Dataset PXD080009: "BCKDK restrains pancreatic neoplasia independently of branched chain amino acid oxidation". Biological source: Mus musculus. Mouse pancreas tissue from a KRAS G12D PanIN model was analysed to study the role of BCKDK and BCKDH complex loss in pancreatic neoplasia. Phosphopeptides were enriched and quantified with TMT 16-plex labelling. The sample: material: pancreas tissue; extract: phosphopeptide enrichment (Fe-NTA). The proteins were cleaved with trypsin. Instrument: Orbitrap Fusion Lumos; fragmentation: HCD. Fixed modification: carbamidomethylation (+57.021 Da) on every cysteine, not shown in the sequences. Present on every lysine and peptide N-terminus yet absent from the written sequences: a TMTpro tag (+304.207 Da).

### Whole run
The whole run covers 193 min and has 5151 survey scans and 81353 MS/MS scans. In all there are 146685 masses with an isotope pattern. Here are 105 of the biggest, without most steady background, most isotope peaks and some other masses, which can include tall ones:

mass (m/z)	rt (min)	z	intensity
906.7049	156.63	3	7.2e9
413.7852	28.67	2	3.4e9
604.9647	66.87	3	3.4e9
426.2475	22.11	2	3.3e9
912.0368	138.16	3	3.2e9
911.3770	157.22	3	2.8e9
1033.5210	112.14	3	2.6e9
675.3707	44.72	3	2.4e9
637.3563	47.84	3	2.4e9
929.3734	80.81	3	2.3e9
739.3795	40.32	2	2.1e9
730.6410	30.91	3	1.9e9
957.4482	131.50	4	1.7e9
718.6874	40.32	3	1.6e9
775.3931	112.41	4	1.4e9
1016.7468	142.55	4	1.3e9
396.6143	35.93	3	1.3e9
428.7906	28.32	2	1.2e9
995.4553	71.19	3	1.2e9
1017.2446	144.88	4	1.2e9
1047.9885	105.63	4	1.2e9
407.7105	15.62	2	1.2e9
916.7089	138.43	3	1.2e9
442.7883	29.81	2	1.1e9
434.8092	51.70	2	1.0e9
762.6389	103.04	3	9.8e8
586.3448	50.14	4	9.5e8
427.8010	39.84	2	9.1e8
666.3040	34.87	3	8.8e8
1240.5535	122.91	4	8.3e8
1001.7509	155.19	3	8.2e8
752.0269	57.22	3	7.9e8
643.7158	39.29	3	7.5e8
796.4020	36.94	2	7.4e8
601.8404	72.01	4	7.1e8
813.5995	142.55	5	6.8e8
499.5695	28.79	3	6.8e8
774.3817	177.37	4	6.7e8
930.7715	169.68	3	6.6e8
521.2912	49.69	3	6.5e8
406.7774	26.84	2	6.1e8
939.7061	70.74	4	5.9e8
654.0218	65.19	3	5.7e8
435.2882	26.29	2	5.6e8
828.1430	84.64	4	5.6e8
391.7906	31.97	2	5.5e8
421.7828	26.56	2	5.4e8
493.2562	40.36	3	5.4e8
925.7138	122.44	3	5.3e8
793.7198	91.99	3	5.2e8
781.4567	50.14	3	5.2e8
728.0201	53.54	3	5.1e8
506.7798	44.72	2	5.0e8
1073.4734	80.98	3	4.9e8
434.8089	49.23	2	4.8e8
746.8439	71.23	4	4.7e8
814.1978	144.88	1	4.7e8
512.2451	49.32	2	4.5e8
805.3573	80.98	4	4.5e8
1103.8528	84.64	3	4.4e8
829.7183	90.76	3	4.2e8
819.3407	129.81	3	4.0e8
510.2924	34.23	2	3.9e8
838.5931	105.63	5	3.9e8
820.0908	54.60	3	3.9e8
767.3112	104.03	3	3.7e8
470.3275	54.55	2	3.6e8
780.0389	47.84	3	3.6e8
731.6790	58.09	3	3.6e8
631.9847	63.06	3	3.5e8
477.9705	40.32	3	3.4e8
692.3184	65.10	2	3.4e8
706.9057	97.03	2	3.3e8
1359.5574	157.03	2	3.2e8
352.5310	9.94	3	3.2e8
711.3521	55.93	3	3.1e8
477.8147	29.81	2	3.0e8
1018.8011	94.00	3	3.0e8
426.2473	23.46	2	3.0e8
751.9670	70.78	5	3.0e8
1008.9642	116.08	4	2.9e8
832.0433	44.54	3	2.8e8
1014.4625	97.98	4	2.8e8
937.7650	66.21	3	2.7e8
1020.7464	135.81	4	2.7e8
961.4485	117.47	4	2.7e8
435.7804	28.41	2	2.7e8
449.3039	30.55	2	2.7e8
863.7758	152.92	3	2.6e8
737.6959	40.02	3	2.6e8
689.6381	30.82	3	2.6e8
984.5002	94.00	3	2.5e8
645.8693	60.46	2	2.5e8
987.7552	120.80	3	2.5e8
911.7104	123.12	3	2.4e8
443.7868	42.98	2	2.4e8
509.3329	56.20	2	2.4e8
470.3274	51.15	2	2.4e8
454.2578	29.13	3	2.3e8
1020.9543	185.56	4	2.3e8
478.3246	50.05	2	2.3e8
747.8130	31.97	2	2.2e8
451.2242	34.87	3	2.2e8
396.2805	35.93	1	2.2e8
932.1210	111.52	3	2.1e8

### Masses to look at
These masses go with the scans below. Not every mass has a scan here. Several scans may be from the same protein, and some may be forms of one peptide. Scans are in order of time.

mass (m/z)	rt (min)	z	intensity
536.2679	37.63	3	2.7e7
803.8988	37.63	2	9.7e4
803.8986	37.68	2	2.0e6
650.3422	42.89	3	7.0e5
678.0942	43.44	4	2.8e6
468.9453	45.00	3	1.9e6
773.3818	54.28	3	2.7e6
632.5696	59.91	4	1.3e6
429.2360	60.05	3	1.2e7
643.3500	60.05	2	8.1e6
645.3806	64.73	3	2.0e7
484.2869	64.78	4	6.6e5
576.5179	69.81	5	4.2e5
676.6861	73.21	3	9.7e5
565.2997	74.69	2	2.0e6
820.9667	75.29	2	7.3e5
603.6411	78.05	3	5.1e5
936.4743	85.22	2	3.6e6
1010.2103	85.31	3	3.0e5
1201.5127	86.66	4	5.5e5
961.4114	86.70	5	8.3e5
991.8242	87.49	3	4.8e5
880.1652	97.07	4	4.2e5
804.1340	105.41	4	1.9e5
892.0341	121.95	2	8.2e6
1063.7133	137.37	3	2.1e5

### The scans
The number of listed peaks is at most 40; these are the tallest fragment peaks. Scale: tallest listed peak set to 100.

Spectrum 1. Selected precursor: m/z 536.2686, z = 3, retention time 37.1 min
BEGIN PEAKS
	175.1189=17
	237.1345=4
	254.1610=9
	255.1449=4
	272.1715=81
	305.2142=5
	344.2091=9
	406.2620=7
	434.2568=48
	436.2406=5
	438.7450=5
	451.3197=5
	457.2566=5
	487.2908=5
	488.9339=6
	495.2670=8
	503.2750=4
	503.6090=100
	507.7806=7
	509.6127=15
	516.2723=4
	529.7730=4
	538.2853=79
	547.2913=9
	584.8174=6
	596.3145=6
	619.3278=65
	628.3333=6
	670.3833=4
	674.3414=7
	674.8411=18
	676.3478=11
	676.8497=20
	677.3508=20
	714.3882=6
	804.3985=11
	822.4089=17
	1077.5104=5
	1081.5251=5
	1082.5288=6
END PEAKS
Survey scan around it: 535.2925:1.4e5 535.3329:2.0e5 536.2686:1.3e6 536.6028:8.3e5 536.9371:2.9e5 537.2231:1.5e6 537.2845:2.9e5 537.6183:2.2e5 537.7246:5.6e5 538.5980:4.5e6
Best candidate: EPRPETPGS(+79.97)PR
Conf.: 0.99
Source protein: Uncharacterized protein C6orf132 homolog (Q91Z58)
Explained peaks: 175.1189 y1+ | 254.1610 y2-H2O+ | 255.1449 y2-NH3+ | 272.1715 y2+ | 305.2142 intact tag | 344.2091 b3++ | 406.2620 a1+ | 434.2568 b1+ | 457.2566 b5++ | 495.2670 y5-H3PO4+ | 503.6090 p-H3PO4+++ | 507.7806 b6++ | 538.2853 y10-H3PO4++ | 584.8174 b8++ | 596.3145 y6-H3PO4+ | 619.3278 b9-H3PO4++ | 670.3833 b3-NH3+ | 822.4089 y8-H3PO4+

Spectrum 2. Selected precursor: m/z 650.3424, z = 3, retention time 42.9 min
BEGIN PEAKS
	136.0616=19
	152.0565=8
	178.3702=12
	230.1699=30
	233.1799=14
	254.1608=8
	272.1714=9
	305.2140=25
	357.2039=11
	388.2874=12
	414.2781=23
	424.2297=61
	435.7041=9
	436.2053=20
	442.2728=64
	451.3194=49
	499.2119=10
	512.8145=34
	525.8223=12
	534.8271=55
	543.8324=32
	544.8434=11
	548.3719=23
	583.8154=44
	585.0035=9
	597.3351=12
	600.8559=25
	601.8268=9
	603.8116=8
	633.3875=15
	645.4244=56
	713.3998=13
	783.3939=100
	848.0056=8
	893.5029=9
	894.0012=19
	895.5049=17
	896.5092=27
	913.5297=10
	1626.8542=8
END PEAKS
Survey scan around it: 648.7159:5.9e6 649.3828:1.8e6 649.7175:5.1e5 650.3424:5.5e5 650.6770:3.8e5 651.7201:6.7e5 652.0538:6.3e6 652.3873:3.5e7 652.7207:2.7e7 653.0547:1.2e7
Best candidate: HPEDPRTS(+79.97)PPK
Conf.: 0.90
Other possibilities: HPEDPRT(+79.97)SPPK, 0.10
Source protein: Uncharacterized protein C6orf132 homolog (Q91Z58)
Explained peaks under the best match: 254.1608 internal PR | 305.2140 intact tag | 414.2781 a1+ | 442.2728 b1+ | 451.3194 y1+ | 534.8271 y7-H3PO4++ | 548.3719 y2+ | 583.8154 y7++ | 603.8116 b8-H3PO4++ | 645.4244 y3+ | 783.3939 b4+

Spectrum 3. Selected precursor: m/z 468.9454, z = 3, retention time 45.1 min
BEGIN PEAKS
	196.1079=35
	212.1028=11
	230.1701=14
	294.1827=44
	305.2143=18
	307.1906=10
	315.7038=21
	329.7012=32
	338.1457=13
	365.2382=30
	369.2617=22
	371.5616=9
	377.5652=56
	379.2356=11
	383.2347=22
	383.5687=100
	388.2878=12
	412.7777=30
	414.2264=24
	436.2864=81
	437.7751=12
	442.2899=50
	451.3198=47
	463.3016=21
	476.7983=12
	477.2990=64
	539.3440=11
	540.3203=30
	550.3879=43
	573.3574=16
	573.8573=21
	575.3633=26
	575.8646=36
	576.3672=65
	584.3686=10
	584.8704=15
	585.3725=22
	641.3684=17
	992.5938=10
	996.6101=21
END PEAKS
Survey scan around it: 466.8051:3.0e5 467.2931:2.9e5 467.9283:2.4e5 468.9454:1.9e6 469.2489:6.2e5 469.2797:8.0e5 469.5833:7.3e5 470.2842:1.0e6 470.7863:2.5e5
Best candidate: RGS(+79.97)AVVK
Conf.: 0.99
Source protein: Potassium voltage-gated channel subfamily KQT member 1 (Kcnq1, P97414)
Explained peaks: 294.1827 b3-H3PO4++ | 305.2143 intact tag | 329.7012 b4-H3PO4++ | 379.2356 b5-H3PO4++ | 436.2864 p-H3PO4+++ | 451.3198 y1+ | 550.3879 y2+

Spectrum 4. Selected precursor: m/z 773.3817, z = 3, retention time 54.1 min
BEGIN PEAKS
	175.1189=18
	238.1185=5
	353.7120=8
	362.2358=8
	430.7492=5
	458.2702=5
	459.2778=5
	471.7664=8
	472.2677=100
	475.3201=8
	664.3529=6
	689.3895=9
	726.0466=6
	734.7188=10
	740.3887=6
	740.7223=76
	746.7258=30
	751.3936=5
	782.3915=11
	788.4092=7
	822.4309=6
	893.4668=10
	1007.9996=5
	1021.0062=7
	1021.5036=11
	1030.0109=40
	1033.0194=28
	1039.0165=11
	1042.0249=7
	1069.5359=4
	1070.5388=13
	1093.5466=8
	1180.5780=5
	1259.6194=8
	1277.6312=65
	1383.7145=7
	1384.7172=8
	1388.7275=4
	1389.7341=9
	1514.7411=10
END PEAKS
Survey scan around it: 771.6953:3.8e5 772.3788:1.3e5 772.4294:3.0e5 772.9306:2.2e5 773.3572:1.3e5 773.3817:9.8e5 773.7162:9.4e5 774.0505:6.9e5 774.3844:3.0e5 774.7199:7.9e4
Best candidate: GTSRPGT(+79.97)PSAEAASTSSTLR
Conf.: 0.99
Source protein: General transcription factor IIF subunit 1 (Gtf2f1, Q3THK3)
Explained peaks: 175.1189 y1+ | 353.7120 b4++ | 362.2358 b1+ | 430.7492 b6++ | 458.2702 y4-H2O+ | 472.2677 b7-H3PO4++ | 689.3895 b4-NH3+ | 740.7223 p-H3PO4+++ | 751.3936 y7+ | 822.4309 y8+ | 893.4668 y9+ | 1093.5466 y11+ | 1180.5780 y12+ | 1259.6194 y13-H2O+ | 1277.6312 y13+ | 1514.7411 y16-H3PO4+

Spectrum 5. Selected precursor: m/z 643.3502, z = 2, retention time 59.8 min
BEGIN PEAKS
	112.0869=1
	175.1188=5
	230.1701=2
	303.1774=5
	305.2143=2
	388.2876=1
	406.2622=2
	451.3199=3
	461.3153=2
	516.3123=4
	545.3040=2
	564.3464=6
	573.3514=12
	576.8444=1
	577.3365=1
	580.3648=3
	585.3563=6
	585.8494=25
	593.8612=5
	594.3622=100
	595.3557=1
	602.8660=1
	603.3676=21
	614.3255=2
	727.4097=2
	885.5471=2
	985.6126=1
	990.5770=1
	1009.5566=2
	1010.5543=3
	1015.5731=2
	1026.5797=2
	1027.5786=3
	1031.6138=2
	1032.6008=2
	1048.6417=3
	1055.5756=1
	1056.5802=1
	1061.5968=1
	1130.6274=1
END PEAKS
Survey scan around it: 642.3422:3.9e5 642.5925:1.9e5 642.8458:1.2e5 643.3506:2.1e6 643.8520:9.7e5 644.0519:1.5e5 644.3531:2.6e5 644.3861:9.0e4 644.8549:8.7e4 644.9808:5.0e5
Best candidate: RLS(+79.97)LEGAR
Conf.: 0.99
Source protein: Uncharacterized protein C6orf132 homolog (Q91Z58)
Explained peaks: 112.0869 immonium R-NH3 | 175.1188 y1+ | 303.1774 y3+ | 305.2143 intact tag | 461.3153 b1+ | 545.3040 y5+ | 594.3622 p-H3PO4++ | 614.3255 y6-H3PO4+ | 727.4097 y7-H3PO4+ | 885.5471 b5-H3PO4+

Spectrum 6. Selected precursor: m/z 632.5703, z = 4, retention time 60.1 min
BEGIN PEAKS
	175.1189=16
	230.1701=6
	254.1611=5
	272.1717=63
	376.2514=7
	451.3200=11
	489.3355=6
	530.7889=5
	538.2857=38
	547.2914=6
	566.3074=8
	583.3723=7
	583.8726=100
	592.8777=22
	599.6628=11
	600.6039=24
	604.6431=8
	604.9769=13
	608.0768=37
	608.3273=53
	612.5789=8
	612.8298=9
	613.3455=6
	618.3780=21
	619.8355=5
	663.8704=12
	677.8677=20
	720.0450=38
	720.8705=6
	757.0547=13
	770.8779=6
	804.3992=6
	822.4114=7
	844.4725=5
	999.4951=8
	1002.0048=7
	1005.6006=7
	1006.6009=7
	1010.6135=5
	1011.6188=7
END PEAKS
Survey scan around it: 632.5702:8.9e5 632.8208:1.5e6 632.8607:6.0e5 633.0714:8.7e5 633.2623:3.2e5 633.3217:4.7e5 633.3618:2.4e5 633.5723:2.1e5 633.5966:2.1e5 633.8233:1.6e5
Best candidate: ALEPEQPREPRPETPGS(+79.97)PR
Conf.: 0.90
Other possibilities: ALEPEQPREPRPET(+79.97)PGSPR, 0.10
Source protein: Uncharacterized protein C6orf132 homolog (Q91Z58)
Explained peaks under the best match: 175.1189 y1+ | 254.1611 y2-H2O+ | 272.1717 y2+ | 376.2514 b1+ | 489.3355 b2+ | 538.2857 y10-H3PO4++ | 608.0768 p-H3PO4++++ | 608.3273 p-H3PO4++++ 13C | 613.3455 b8++ | 618.3780 b3+ | 677.8677 b9++ | 822.4114 y8-H3PO4+ | 844.4725 b5+

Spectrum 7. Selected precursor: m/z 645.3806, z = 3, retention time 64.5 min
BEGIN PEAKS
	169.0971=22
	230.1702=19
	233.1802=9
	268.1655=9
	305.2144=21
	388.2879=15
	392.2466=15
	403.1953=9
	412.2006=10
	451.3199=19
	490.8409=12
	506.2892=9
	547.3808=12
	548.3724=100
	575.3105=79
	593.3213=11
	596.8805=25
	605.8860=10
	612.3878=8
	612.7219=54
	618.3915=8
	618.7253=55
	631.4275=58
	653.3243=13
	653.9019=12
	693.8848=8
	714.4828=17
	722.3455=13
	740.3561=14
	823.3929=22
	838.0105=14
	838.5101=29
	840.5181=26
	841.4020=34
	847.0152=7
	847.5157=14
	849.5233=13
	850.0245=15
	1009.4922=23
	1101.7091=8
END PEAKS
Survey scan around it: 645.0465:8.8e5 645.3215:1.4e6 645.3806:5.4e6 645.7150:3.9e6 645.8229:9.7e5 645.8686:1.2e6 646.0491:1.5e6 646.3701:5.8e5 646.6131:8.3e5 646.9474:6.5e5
Best candidate: SNS(+79.97)PALKPK
Conf.: 0.99
Source protein: Uncharacterized protein C6orf132 homolog (Q91Z58)
Explained peaks: 169.0971 internal PA | 305.2144 intact tag | 392.2466 b1+ | 451.3199 y1+ | 490.8409 y3++ | 506.2892 b2+ | 547.3808 y4++ | 548.3724 y2+ | 575.3105 b3-H3PO4+ | 612.7219 p-H3PO4+++ | 631.4275 y6++ | 693.8848 b7++ | 714.4828 internal PALK

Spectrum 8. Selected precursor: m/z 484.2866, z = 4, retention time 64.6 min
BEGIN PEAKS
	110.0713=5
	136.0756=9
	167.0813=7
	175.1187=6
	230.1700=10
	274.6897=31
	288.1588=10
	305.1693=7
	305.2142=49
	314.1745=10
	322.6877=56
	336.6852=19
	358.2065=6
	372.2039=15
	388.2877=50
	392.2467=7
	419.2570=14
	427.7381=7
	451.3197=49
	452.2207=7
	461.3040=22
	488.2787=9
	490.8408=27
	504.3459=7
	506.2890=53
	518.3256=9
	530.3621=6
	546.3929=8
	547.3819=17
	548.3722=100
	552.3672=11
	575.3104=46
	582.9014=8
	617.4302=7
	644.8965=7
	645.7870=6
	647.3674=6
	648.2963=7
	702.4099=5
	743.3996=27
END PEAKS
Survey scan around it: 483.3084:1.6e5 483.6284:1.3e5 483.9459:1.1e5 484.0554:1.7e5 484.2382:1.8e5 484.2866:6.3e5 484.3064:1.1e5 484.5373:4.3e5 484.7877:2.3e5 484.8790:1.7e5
The same neutral mass as scan 7, at another charge and at about the same time. Shared peaks include scan 7's b1+, b2+, y1+, y2+, y3++ and y4++.
Best candidate: SNS(+79.97)PALKPK
Conf.: 0.99
Source protein: Uncharacterized protein C6orf132 homolog (Q91Z58)
Explained peaks: 274.6897 y2++ | 305.2142 intact tag | 392.2467 b1+ | 451.3197 y1+ | 488.2787 b2-H2O+ | 490.8408 y3++ | 506.2890 b2+ | 530.3621 y2-H2O+ | 546.3929 internal LK | 547.3819 y4++ | 548.3722 y2+ | 575.3104 b3-H3PO4+ | 582.9014 y5++ | 617.4302 internal ALK | 644.8965 b7-H3PO4++ | 743.3996 b5-H3PO4+

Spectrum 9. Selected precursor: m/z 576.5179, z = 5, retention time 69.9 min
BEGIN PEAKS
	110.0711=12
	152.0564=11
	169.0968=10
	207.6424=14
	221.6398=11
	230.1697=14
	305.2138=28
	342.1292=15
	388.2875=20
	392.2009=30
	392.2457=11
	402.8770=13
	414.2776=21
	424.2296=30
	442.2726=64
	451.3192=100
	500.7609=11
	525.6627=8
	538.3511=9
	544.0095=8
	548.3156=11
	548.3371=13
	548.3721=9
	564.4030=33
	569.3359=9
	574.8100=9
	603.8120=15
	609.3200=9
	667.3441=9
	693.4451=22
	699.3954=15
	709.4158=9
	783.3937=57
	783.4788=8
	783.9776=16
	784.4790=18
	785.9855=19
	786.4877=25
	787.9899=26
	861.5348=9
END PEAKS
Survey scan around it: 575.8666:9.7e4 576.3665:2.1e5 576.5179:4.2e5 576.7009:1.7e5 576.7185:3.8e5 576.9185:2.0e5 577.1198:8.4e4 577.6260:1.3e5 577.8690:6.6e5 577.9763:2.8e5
Relative to scan 2, the neutral mass is about 929.55 Da heavier. The peaks in common include that scan's b1+, b4+ and y1+.
Best candidate: HPEDPRTS(+79.97)PPKSPAELK
Conf.: 0.85
Source protein: Uncharacterized protein C6orf132 homolog (Q91Z58)
Explained peaks: 110.0711 immonium H | 169.0968 internal PA | 221.6398 b1++ | 305.2138 intact tag | 342.1292 internal PED | 392.2009 b4++ | 414.2776 a1+ | 442.2726 b1+ | 451.3192 y1+ | 525.6627 y9+++ | 564.4030 y2+ | 603.8120 b8-H3PO4++ | 693.4451 y3+ | 699.3954 y13+++ | 783.3937 b4+ | 787.9899 y9++ | 861.5348 y5+

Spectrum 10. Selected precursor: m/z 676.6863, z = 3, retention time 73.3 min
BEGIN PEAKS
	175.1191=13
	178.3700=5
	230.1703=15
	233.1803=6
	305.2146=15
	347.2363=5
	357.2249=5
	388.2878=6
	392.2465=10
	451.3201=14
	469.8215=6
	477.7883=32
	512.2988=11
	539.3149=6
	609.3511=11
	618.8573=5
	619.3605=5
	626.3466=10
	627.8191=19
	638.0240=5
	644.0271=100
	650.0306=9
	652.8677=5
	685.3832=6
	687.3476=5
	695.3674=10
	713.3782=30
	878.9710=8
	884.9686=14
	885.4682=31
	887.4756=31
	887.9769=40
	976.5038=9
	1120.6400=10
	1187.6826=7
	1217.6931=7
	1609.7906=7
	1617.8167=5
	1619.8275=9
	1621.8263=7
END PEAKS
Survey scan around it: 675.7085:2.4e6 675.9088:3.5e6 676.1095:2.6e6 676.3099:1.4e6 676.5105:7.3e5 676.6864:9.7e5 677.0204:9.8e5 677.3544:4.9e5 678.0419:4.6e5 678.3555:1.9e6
Best candidate: SFSSPPS(+79.97)PSYKR
Conf.: 0.98
Source protein: Uncharacterized protein C6orf132 homolog (Q91Z58)
Explained peaks: 175.1191 y1+ | 305.2146 intact tag | 392.2465 b1+ | 477.7883 y5++ | 512.2988 y6-H3PO4++ | 539.3149 b2+ | 609.3511 y8-H3PO4++ | 626.3466 b3+ | 644.0271 p-H3PO4+++ | 652.8677 y9-H3PO4++ | 685.3832 a4+ | 695.3674 b4-H2O+ | 713.3782 b4+ | 976.5038 b7-H3PO4+ | 1120.6400 y7-H3PO4+ | 1217.6931 y8-H3PO4+

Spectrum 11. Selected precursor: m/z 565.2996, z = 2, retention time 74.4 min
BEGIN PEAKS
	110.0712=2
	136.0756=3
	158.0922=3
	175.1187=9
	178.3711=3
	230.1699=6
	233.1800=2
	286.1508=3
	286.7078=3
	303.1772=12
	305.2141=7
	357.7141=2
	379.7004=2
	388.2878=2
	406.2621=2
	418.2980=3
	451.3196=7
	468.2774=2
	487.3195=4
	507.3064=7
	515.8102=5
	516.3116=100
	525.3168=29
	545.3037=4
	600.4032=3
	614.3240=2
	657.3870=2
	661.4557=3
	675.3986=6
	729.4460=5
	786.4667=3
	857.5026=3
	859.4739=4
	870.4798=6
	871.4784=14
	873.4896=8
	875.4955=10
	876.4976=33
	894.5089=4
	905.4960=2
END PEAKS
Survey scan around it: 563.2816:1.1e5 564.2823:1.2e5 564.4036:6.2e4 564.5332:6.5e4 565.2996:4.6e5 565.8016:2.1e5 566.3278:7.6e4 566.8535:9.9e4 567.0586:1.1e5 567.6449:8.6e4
Against scan 5, this peptide measures about 156.10 Da lighter. Shared peaks include scan 5's y1+, y3+ and y5+.
Best candidate: LS(+79.97)LEGAR
Conf.: 0.99
Source protein: Uncharacterized protein C6orf132 homolog (Q91Z58)
Explained peaks: 158.0922 y1-NH3+ | 175.1187 y1+ | 286.1508 y3-NH3+ | 303.1772 y3+ | 305.2141 intact tag | 418.2980 b1+ | 487.3195 b2-H3PO4+ | 516.3116 p-H3PO4++ | 545.3037 y5+ | 600.4032 b3-H3PO4+ | 614.3240 y6-H3PO4+ | 729.4460 b4-H3PO4+ | 786.4667 b5-H3PO4+ | 857.5026 b6-H3PO4+

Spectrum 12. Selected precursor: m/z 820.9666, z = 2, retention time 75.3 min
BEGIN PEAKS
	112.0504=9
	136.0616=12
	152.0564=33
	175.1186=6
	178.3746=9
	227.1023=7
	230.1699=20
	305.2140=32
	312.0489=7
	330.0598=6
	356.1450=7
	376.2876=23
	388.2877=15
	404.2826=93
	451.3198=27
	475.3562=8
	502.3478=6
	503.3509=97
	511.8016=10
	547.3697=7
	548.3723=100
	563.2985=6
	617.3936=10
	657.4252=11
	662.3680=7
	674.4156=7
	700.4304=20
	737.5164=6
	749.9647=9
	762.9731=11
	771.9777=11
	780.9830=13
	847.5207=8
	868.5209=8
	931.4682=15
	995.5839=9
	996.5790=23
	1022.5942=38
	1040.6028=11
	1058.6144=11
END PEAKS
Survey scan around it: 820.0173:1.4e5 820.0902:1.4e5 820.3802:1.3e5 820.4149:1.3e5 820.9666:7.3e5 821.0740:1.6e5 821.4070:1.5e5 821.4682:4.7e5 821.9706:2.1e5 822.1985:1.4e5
Best candidate: VVPGPATS(+79.97)PK
Conf.: 0.80
Source protein: Uncharacterized protein C6orf132 homolog (Q91Z58), if the peptide is right
Explained peaks: 305.2140 intact tag | 376.2876 a1+ | 404.2826 b1+ | 451.3198 y1+ | 475.3562 a2+ | 503.3509 b2+ | 548.3723 y2+ | 617.3936 y3-H3PO4+ | 657.4252 b4+ | 771.9777 p-H3PO4++ | 995.5839 b8-H3PO4+ | 1040.6028 y8-H3PO4+

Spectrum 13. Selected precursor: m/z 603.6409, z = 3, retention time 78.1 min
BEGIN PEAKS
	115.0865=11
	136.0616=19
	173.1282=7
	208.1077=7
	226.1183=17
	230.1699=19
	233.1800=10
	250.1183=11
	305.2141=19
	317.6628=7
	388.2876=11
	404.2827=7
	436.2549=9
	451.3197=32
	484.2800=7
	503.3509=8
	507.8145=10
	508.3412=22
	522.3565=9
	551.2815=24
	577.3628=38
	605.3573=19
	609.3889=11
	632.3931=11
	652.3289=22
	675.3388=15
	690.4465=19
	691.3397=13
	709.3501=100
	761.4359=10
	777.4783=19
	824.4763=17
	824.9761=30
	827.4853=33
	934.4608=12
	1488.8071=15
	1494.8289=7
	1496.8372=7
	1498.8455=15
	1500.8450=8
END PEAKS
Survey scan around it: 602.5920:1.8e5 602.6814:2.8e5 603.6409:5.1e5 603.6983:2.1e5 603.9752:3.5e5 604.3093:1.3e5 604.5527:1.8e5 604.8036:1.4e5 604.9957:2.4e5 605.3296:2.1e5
Best candidate: MDTGPQSLS(+79.97)GK
Conf.: 0.99
Source protein: General transcription factor IIF subunit 1 (Gtf2f1, Q3THK3)
Explained peaks: 226.1183 internal PQ | 305.2141 intact tag | 436.2549 b1+ | 451.3197 y1+ | 508.3412 y2+ | 551.2815 b2+ | 577.3628 y3-H3PO4+ | 652.3289 b3+ | 675.3388 y3+ | 690.4465 y4-H3PO4+ | 691.3397 b4-H2O+ | 709.3501 b4+ | 777.4783 y5-H3PO4+ | 934.4608 b6+

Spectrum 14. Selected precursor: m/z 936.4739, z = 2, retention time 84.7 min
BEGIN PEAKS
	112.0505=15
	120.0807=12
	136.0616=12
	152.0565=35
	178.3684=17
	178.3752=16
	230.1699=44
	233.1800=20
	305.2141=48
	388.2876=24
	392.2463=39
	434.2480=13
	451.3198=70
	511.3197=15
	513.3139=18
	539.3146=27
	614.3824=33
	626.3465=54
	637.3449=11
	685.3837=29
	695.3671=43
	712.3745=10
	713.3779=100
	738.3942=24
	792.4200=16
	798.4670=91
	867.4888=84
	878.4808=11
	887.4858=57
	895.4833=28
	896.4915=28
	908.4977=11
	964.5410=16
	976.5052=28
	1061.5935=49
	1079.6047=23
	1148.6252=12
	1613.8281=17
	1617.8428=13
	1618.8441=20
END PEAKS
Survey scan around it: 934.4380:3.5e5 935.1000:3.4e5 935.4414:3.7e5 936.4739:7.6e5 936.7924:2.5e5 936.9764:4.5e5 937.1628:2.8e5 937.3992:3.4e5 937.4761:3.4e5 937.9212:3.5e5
Against scan 10, this peptide measures about 156.10 Da lighter. The peaks in common include scan 10's b1+, b2+, b3+ and b4+.
Best candidate: SFSSPPS(+79.97)PSYK
Conf.: 0.99
Source protein: Uncharacterized protein C6orf132 homolog (Q91Z58)
Explained peaks: 120.0807 immonium F | 305.2141 intact tag | 392.2463 b1+ | 434.2480 y5-H3PO4++ | 451.3198 y1+ | 511.3197 a2+ | 539.3146 b2+ | 614.3824 y2+ | 626.3465 b3+ | 685.3837 a4+ | 695.3671 b4-H2O+ | 713.3779 b4+ | 792.4200 b5-H2O+ | 798.4670 y4+ | 867.4888 y5-H3PO4+ | 887.4858 p-H3PO4++ | 964.5410 y6-H3PO4+ | 976.5052 b7-H3PO4+ | 1061.5935 y7-H3PO4+ | 1148.6252 y8-H3PO4+

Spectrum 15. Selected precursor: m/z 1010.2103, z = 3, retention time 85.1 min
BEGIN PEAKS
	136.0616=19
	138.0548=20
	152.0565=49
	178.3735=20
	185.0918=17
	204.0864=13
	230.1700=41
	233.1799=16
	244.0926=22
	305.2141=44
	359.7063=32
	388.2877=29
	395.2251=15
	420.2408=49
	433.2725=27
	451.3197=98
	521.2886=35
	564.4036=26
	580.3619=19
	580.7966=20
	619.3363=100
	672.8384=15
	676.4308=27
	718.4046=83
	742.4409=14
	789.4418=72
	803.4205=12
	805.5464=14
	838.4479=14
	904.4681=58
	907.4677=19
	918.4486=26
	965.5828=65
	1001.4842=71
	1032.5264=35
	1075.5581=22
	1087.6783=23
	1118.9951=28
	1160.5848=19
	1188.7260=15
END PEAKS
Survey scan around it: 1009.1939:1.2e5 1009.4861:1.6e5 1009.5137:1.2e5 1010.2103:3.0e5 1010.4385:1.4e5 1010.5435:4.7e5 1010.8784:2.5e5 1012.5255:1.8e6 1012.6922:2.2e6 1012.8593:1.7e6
Best candidate: DTPGQDT(+79.97)PPKDTPGQAAVLK
Conf.: 0.99
Source protein: Uncharacterized protein C6orf132 homolog (Q91Z58)
Explained peaks: 305.2141 intact tag | 420.2408 b1+ | 451.3197 y1+ | 521.2886 b2+ | 564.4036 y2+ | 742.4409 internal PPKD | 803.4205 b5+ | 805.5464 y5+ | 918.4486 b6+ | 965.5828 y13++ | 1001.4842 b7-H3PO4+ | 1087.6783 y8+ | 1188.7260 y9+

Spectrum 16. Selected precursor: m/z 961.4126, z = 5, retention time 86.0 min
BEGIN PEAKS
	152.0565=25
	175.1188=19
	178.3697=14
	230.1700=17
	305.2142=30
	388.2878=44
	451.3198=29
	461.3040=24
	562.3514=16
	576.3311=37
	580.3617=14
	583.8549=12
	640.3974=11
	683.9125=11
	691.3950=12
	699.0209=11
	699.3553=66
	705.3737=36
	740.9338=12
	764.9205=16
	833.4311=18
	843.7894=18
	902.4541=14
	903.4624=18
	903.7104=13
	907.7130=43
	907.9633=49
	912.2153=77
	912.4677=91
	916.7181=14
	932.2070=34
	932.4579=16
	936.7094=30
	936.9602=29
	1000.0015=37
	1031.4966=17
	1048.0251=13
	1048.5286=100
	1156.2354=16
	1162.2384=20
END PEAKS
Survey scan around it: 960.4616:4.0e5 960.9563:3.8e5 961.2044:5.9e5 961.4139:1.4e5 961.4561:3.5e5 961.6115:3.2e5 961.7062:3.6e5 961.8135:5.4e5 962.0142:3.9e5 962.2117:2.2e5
Best candidate: GVDEQS(+79.97)ES(+79.97)S(+79.97)EES(+79.97)EEEKPPEEDKEEEEEK
Conf.: 0.85
Source protein: General transcription factor IIF subunit 1 (Gtf2f1, Q3THK3)
Explained peaks: 305.2142 intact tag | 451.3198 y1+ | 461.3040 b2+ | 562.3514 y2-H2O+ | 576.3311 b3+ | 580.3617 y2+ | 691.3950 y3-H2O+ | 699.3553 y12+++ | 705.3737 b4+ | 764.9205 y7++ | 833.4311 b5+ | 902.4541 b6-H3PO4+ | 1000.0015 y11++ | 1031.4966 b7-H3PO4+ | 1048.5286 y12++

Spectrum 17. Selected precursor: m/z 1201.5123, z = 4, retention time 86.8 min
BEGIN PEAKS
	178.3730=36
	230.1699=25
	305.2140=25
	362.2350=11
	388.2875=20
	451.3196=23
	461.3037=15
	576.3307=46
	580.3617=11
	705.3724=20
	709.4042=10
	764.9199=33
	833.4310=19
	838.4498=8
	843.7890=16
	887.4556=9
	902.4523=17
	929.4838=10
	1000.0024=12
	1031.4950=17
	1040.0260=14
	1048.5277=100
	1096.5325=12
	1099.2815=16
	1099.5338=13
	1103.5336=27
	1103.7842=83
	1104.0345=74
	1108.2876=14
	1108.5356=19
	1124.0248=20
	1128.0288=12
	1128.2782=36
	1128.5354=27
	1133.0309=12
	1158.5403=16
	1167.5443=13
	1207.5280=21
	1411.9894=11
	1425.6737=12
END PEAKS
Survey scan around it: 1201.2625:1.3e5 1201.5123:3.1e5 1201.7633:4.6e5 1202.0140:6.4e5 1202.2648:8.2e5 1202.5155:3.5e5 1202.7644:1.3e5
Same neutral mass as scan 16, in a different charge state. Recurring here: that scan's b3+, b4+, b5+, y1+, y2+, y7++, y11++ and y12++.
Best candidate: GVDEQS(+79.97)ES(+79.97)S(+79.97)EES(+79.97)EEEKPPEEDKEEEEEK
Conf.: 0.95
Source protein: General transcription factor IIF subunit 1 (Gtf2f1, Q3THK3)
Explained peaks: 305.2140 intact tag | 362.2350 b1+ | 451.3196 y1+ | 461.3037 b2+ | 576.3307 b3+ | 580.3617 y2+ | 705.3724 b4+ | 709.4042 y3+ | 764.9199 y7++ | 833.4310 b5+ | 838.4498 y4+ | 902.4523 b6-H3PO4+ | 929.4838 y15+++ | 1000.0024 y11++ | 1031.4950 b7-H3PO4+ | 1048.5277 y12++ | 1096.5325 y6+

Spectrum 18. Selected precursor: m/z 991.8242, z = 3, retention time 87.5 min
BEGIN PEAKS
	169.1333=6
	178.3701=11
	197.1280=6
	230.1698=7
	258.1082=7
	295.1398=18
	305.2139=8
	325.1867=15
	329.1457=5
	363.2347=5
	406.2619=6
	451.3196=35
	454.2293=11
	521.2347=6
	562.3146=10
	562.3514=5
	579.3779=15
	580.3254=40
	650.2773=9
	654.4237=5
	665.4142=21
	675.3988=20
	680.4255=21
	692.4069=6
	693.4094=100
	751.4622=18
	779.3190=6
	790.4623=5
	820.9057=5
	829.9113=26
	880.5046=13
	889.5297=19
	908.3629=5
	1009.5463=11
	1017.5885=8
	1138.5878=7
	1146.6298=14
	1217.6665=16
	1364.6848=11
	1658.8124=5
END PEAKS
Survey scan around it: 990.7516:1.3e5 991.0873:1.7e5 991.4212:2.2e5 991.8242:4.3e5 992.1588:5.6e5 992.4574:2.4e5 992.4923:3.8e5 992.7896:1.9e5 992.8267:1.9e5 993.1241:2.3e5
Best candidate: TSSIPVQEAPGAS(+79.97)PEEEEATQK
Conf.: 0.99
Source protein: Uncharacterized protein C6orf132 homolog (Q91Z58)
Explained peaks: 169.1333 internal PV-CO | 197.1280 internal PV | 258.1082 internal QE | 305.2139 intact tag | 325.1867 internal PVQ | 329.1457 internal QEA | 406.2619 b1+ | 451.3196 y1+ | 454.2293 internal PVQE | 562.3146 b3-H2O+ | 562.3514 y2-NH3+ | 579.3779 y2+ | 580.3254 b3+ | 665.4142 a4+ | 675.3988 b4-H2O+ | 680.4255 y3+ | 693.4094 b4+ | 751.4622 y4+ | 790.4623 b5+ | 829.9113 y13-H3PO4++ | 880.5046 y5+ | 889.5297 b6+ | 1009.5463 y6+ | 1017.5885 b7+ | 1138.5878 y7+ | 1146.6298 b8+ | 1217.6665 b9+ | 1364.6848 y9+ | 1658.8124 y13-H3PO4+

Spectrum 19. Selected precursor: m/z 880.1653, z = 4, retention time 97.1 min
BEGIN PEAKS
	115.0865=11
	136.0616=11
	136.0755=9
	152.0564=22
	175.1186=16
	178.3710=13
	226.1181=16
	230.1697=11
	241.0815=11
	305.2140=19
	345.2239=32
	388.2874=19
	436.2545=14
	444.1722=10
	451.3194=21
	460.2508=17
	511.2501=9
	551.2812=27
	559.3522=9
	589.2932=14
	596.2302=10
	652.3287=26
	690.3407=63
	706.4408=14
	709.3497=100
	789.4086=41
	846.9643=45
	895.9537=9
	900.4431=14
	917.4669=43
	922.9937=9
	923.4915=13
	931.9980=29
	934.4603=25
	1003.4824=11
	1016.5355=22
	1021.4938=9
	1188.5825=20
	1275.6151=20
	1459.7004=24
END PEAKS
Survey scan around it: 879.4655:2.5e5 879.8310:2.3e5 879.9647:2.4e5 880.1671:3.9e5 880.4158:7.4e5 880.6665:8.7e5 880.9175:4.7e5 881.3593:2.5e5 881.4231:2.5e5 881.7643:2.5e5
Compared with scan 13, the neutral mass is about 1708.73 Da heavier. Shared peaks include scan 13's b1+, b2+, b3+, b4+ and b6+.
Best candidate: MDTGPQSLS(+79.97)GKST(+79.97)PSSGDVQVTEDAVR
Conf.: 0.65
Other possibilities: MDTGPQSLS(+79.97)GKS(+79.97)TPSSGDVQVTEDAVR, 0.20; MDTGPQSLSGKS(+79.97)T(+79.97)PSSGDVQVTEDAVR, 0.10
Source protein: General transcription factor IIF subunit 1 (Gtf2f1, Q3THK3)
Explained peaks under the best match: 175.1186 y1+ | 226.1181 internal PQ | 305.2140 intact tag | 345.2239 y3+ | 436.2545 b1+ | 444.1722 internal PSSGD | 460.2508 y4+ | 551.2812 b2+ | 589.2932 y5+ | 652.3287 b3+ | 690.3407 y6+ | 709.3497 b4+ | 789.4086 y7+ | 846.9643 b11-H3PO4++ | 895.9537 b11++ | 900.4431 y8-NH3+ | 917.4669 y8+ | 934.4603 b6+ | 1003.4824 b7-H2O+ | 1016.5355 y9+ | 1021.4938 b7+ | 1188.5825 y11+ | 1275.6151 y12+ | 1459.7004 y14+

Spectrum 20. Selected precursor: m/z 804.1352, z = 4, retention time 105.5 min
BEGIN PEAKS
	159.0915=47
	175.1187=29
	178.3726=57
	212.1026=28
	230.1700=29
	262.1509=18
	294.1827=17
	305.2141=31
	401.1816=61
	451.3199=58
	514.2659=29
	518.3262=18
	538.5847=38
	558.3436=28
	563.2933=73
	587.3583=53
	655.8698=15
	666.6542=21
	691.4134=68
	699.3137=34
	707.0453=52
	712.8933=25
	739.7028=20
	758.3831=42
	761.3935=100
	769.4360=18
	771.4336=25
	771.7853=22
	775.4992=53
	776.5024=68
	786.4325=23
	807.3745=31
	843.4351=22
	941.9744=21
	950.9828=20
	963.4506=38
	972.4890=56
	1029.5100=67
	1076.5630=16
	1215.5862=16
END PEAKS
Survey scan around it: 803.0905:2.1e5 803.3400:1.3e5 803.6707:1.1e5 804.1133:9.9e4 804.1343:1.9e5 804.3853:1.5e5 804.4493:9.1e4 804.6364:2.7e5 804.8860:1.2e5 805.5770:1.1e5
Best candidate: RGS(+79.97)PPRN(+0.98)NFSDLGQSWGPNPTPGFSR
Conf.: 0.45
Other possibilities: RGS(+79.97)PPRNN(+0.98)FSDLGQSWGPNPTPGFSR, 0.45
Source protein: Uncharacterized protein C6orf132 homolog (Q91Z58)
Explained peaks under the best match: 159.0915 immonium W | 175.1187 y1+ | 212.1026 internal PN | 262.1509 y2+ | 294.1827 b3-H3PO4++ | 305.2141 intact tag | 538.5847 b11+++ | 563.2933 y5+ | 587.3583 b3-H3PO4+ | 758.3831 b11-H3PO4++ | 761.3935 y7+ | 807.3745 b11++ | 843.4351 b13-H3PO4++ | 950.9828 b15-H3PO4++ | 972.4890 y9+ | 1029.5100 y10+ | 1215.5862 y11+

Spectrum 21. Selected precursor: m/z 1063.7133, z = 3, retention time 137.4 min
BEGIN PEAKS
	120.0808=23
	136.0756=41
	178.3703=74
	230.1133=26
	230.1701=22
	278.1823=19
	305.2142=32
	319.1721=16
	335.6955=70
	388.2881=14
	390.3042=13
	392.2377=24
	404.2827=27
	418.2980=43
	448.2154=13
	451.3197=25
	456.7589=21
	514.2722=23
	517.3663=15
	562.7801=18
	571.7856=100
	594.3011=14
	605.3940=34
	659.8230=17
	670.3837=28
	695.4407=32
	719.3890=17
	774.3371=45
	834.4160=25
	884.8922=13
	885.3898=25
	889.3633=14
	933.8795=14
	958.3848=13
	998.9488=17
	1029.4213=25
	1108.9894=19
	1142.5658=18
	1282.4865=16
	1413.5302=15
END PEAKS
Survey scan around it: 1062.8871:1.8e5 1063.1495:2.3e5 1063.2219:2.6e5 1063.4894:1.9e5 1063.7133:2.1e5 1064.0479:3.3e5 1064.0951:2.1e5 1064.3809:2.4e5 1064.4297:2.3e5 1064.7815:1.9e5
Best candidate: IHDLEDDLEMS(+79.97)S(+79.97)DAS(+79.97)DAS(+79.97)GEEGSR
Conf.: 0.90
Source protein: General transcription factor IIF subunit 1 (Gtf2f1, Q3THK3)
Explained peaks: 278.1823 b2++ | 305.2142 intact tag | 319.1721 y3+ | 335.6955 b3++ | 390.3042 a1+ | 392.2377 b4++ | 418.2980 b1+ | 448.2154 y4+ | 456.7589 b5++ | 514.2722 b6++ | 562.7801 b7-H2O++ | 571.7856 b7++ | 670.3837 b3+ | 774.3371 y8-H3PO4+ | 889.3633 y9-H3PO4+ | 1142.5658 b7+

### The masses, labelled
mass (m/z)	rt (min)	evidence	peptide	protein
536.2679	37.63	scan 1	EPRPETPGS(+79.97)PR	Uncharacterized protein C6orf132 homolog (Q91Z58)
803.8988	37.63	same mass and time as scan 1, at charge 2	EPRPETPGS(+79.97)PR	Uncharacterized protein C6orf132 homolog (Q91Z58)
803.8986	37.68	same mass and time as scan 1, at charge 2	EPRPETPGS(+79.97)PR	Uncharacterized protein C6orf132 homolog (Q91Z58)
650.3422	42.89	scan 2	HPEDPRTS(+79.97)PPK (site uncertain)	Uncharacterized protein C6orf132 homolog (Q91Z58)
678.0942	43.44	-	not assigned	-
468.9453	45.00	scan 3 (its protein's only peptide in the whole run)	RGS(+79.97)AVVK	Kcnq1 (rests on one peptide)
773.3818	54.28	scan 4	GTSRPGT(+79.97)PSAEAASTSSTLR	Gtf2f1
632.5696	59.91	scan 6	ALEPEQPREPRPETPGS(+79.97)PR (site uncertain)	Uncharacterized protein C6orf132 homolog (Q91Z58)
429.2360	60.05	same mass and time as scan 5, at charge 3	RLS(+79.97)LEGAR	Uncharacterized protein C6orf132 homolog (Q91Z58)
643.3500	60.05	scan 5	RLS(+79.97)LEGAR	Uncharacterized protein C6orf132 homolog (Q91Z58)
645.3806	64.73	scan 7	SNS(+79.97)PALKPK	Uncharacterized protein C6orf132 homolog (Q91Z58)
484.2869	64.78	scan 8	SNS(+79.97)PALKPK	Uncharacterized protein C6orf132 homolog (Q91Z58)
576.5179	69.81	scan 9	HPEDPRTS(+79.97)PPKSPAELK	Uncharacterized protein C6orf132 homolog (Q91Z58)
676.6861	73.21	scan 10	SFSSPPS(+79.97)PSYKR	Uncharacterized protein C6orf132 homolog (Q91Z58)
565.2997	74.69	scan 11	LS(+79.97)LEGAR	Uncharacterized protein C6orf132 homolog (Q91Z58)
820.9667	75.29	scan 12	VVPGPATS(+79.97)PK (uncertain)	Uncharacterized protein C6orf132 homolog (Q91Z58), if the peptide is right
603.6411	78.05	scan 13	MDTGPQSLS(+79.97)GK	Gtf2f1
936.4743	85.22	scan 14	SFSSPPS(+79.97)PSYK	Uncharacterized protein C6orf132 homolog (Q91Z58)
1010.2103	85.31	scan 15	DTPGQDT(+79.97)PPKDTPGQAAVLK	Uncharacterized protein C6orf132 homolog (Q91Z58)
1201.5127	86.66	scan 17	GVDEQS(+79.97)ES(+79.97)S(+79.97)EES(+79.97)EEEKPPEEDKEEEEEK	Gtf2f1
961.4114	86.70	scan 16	GVDEQS(+79.97)ES(+79.97)S(+79.97)EES(+79.97)EEEKPPEEDKEEEEEK	Gtf2f1
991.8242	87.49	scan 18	TSSIPVQEAPGAS(+79.97)PEEEEATQK	Uncharacterized protein C6orf132 homolog (Q91Z58)
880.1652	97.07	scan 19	MDTGPQSLS(+79.97)GKST(+79.97)PSSGDVQVTEDAVR (site uncertain)	Gtf2f1
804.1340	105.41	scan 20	RGS(+79.97)PPRN(+0.98)NFSDLGQSWGPNPTPGFSR (uncertain)	Uncharacterized protein C6orf132 homolog (Q91Z58)
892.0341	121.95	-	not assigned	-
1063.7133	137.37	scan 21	IHDLEDDLEMS(+79.97)S(+79.97)DAS(+79.97)DAS(+79.97)GEEGSR	Gtf2f1

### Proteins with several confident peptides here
- Scans 1, 2, 5, 6, 7, 8, 9, 10, 11, 14, 15, 18 and 20: 12 peptides of Uncharacterized protein C6orf132 homolog (Q91Z58). These scans cover residues 263-279, 307-328, 352-370, 431-439, 699-718, 978-989, 1024-1049 and 1129-1136 of its 1206 residues. Scan 12 may belong here too.
- Scans 4, 13, 16, 17, 19 and 21: 5 peptides of General transcription factor IIF subunit 1 (Gtf2f1, Q3THK3). These scans cover residues 207-230, 300-327, 383-402 and 425-451 of its 508 residues.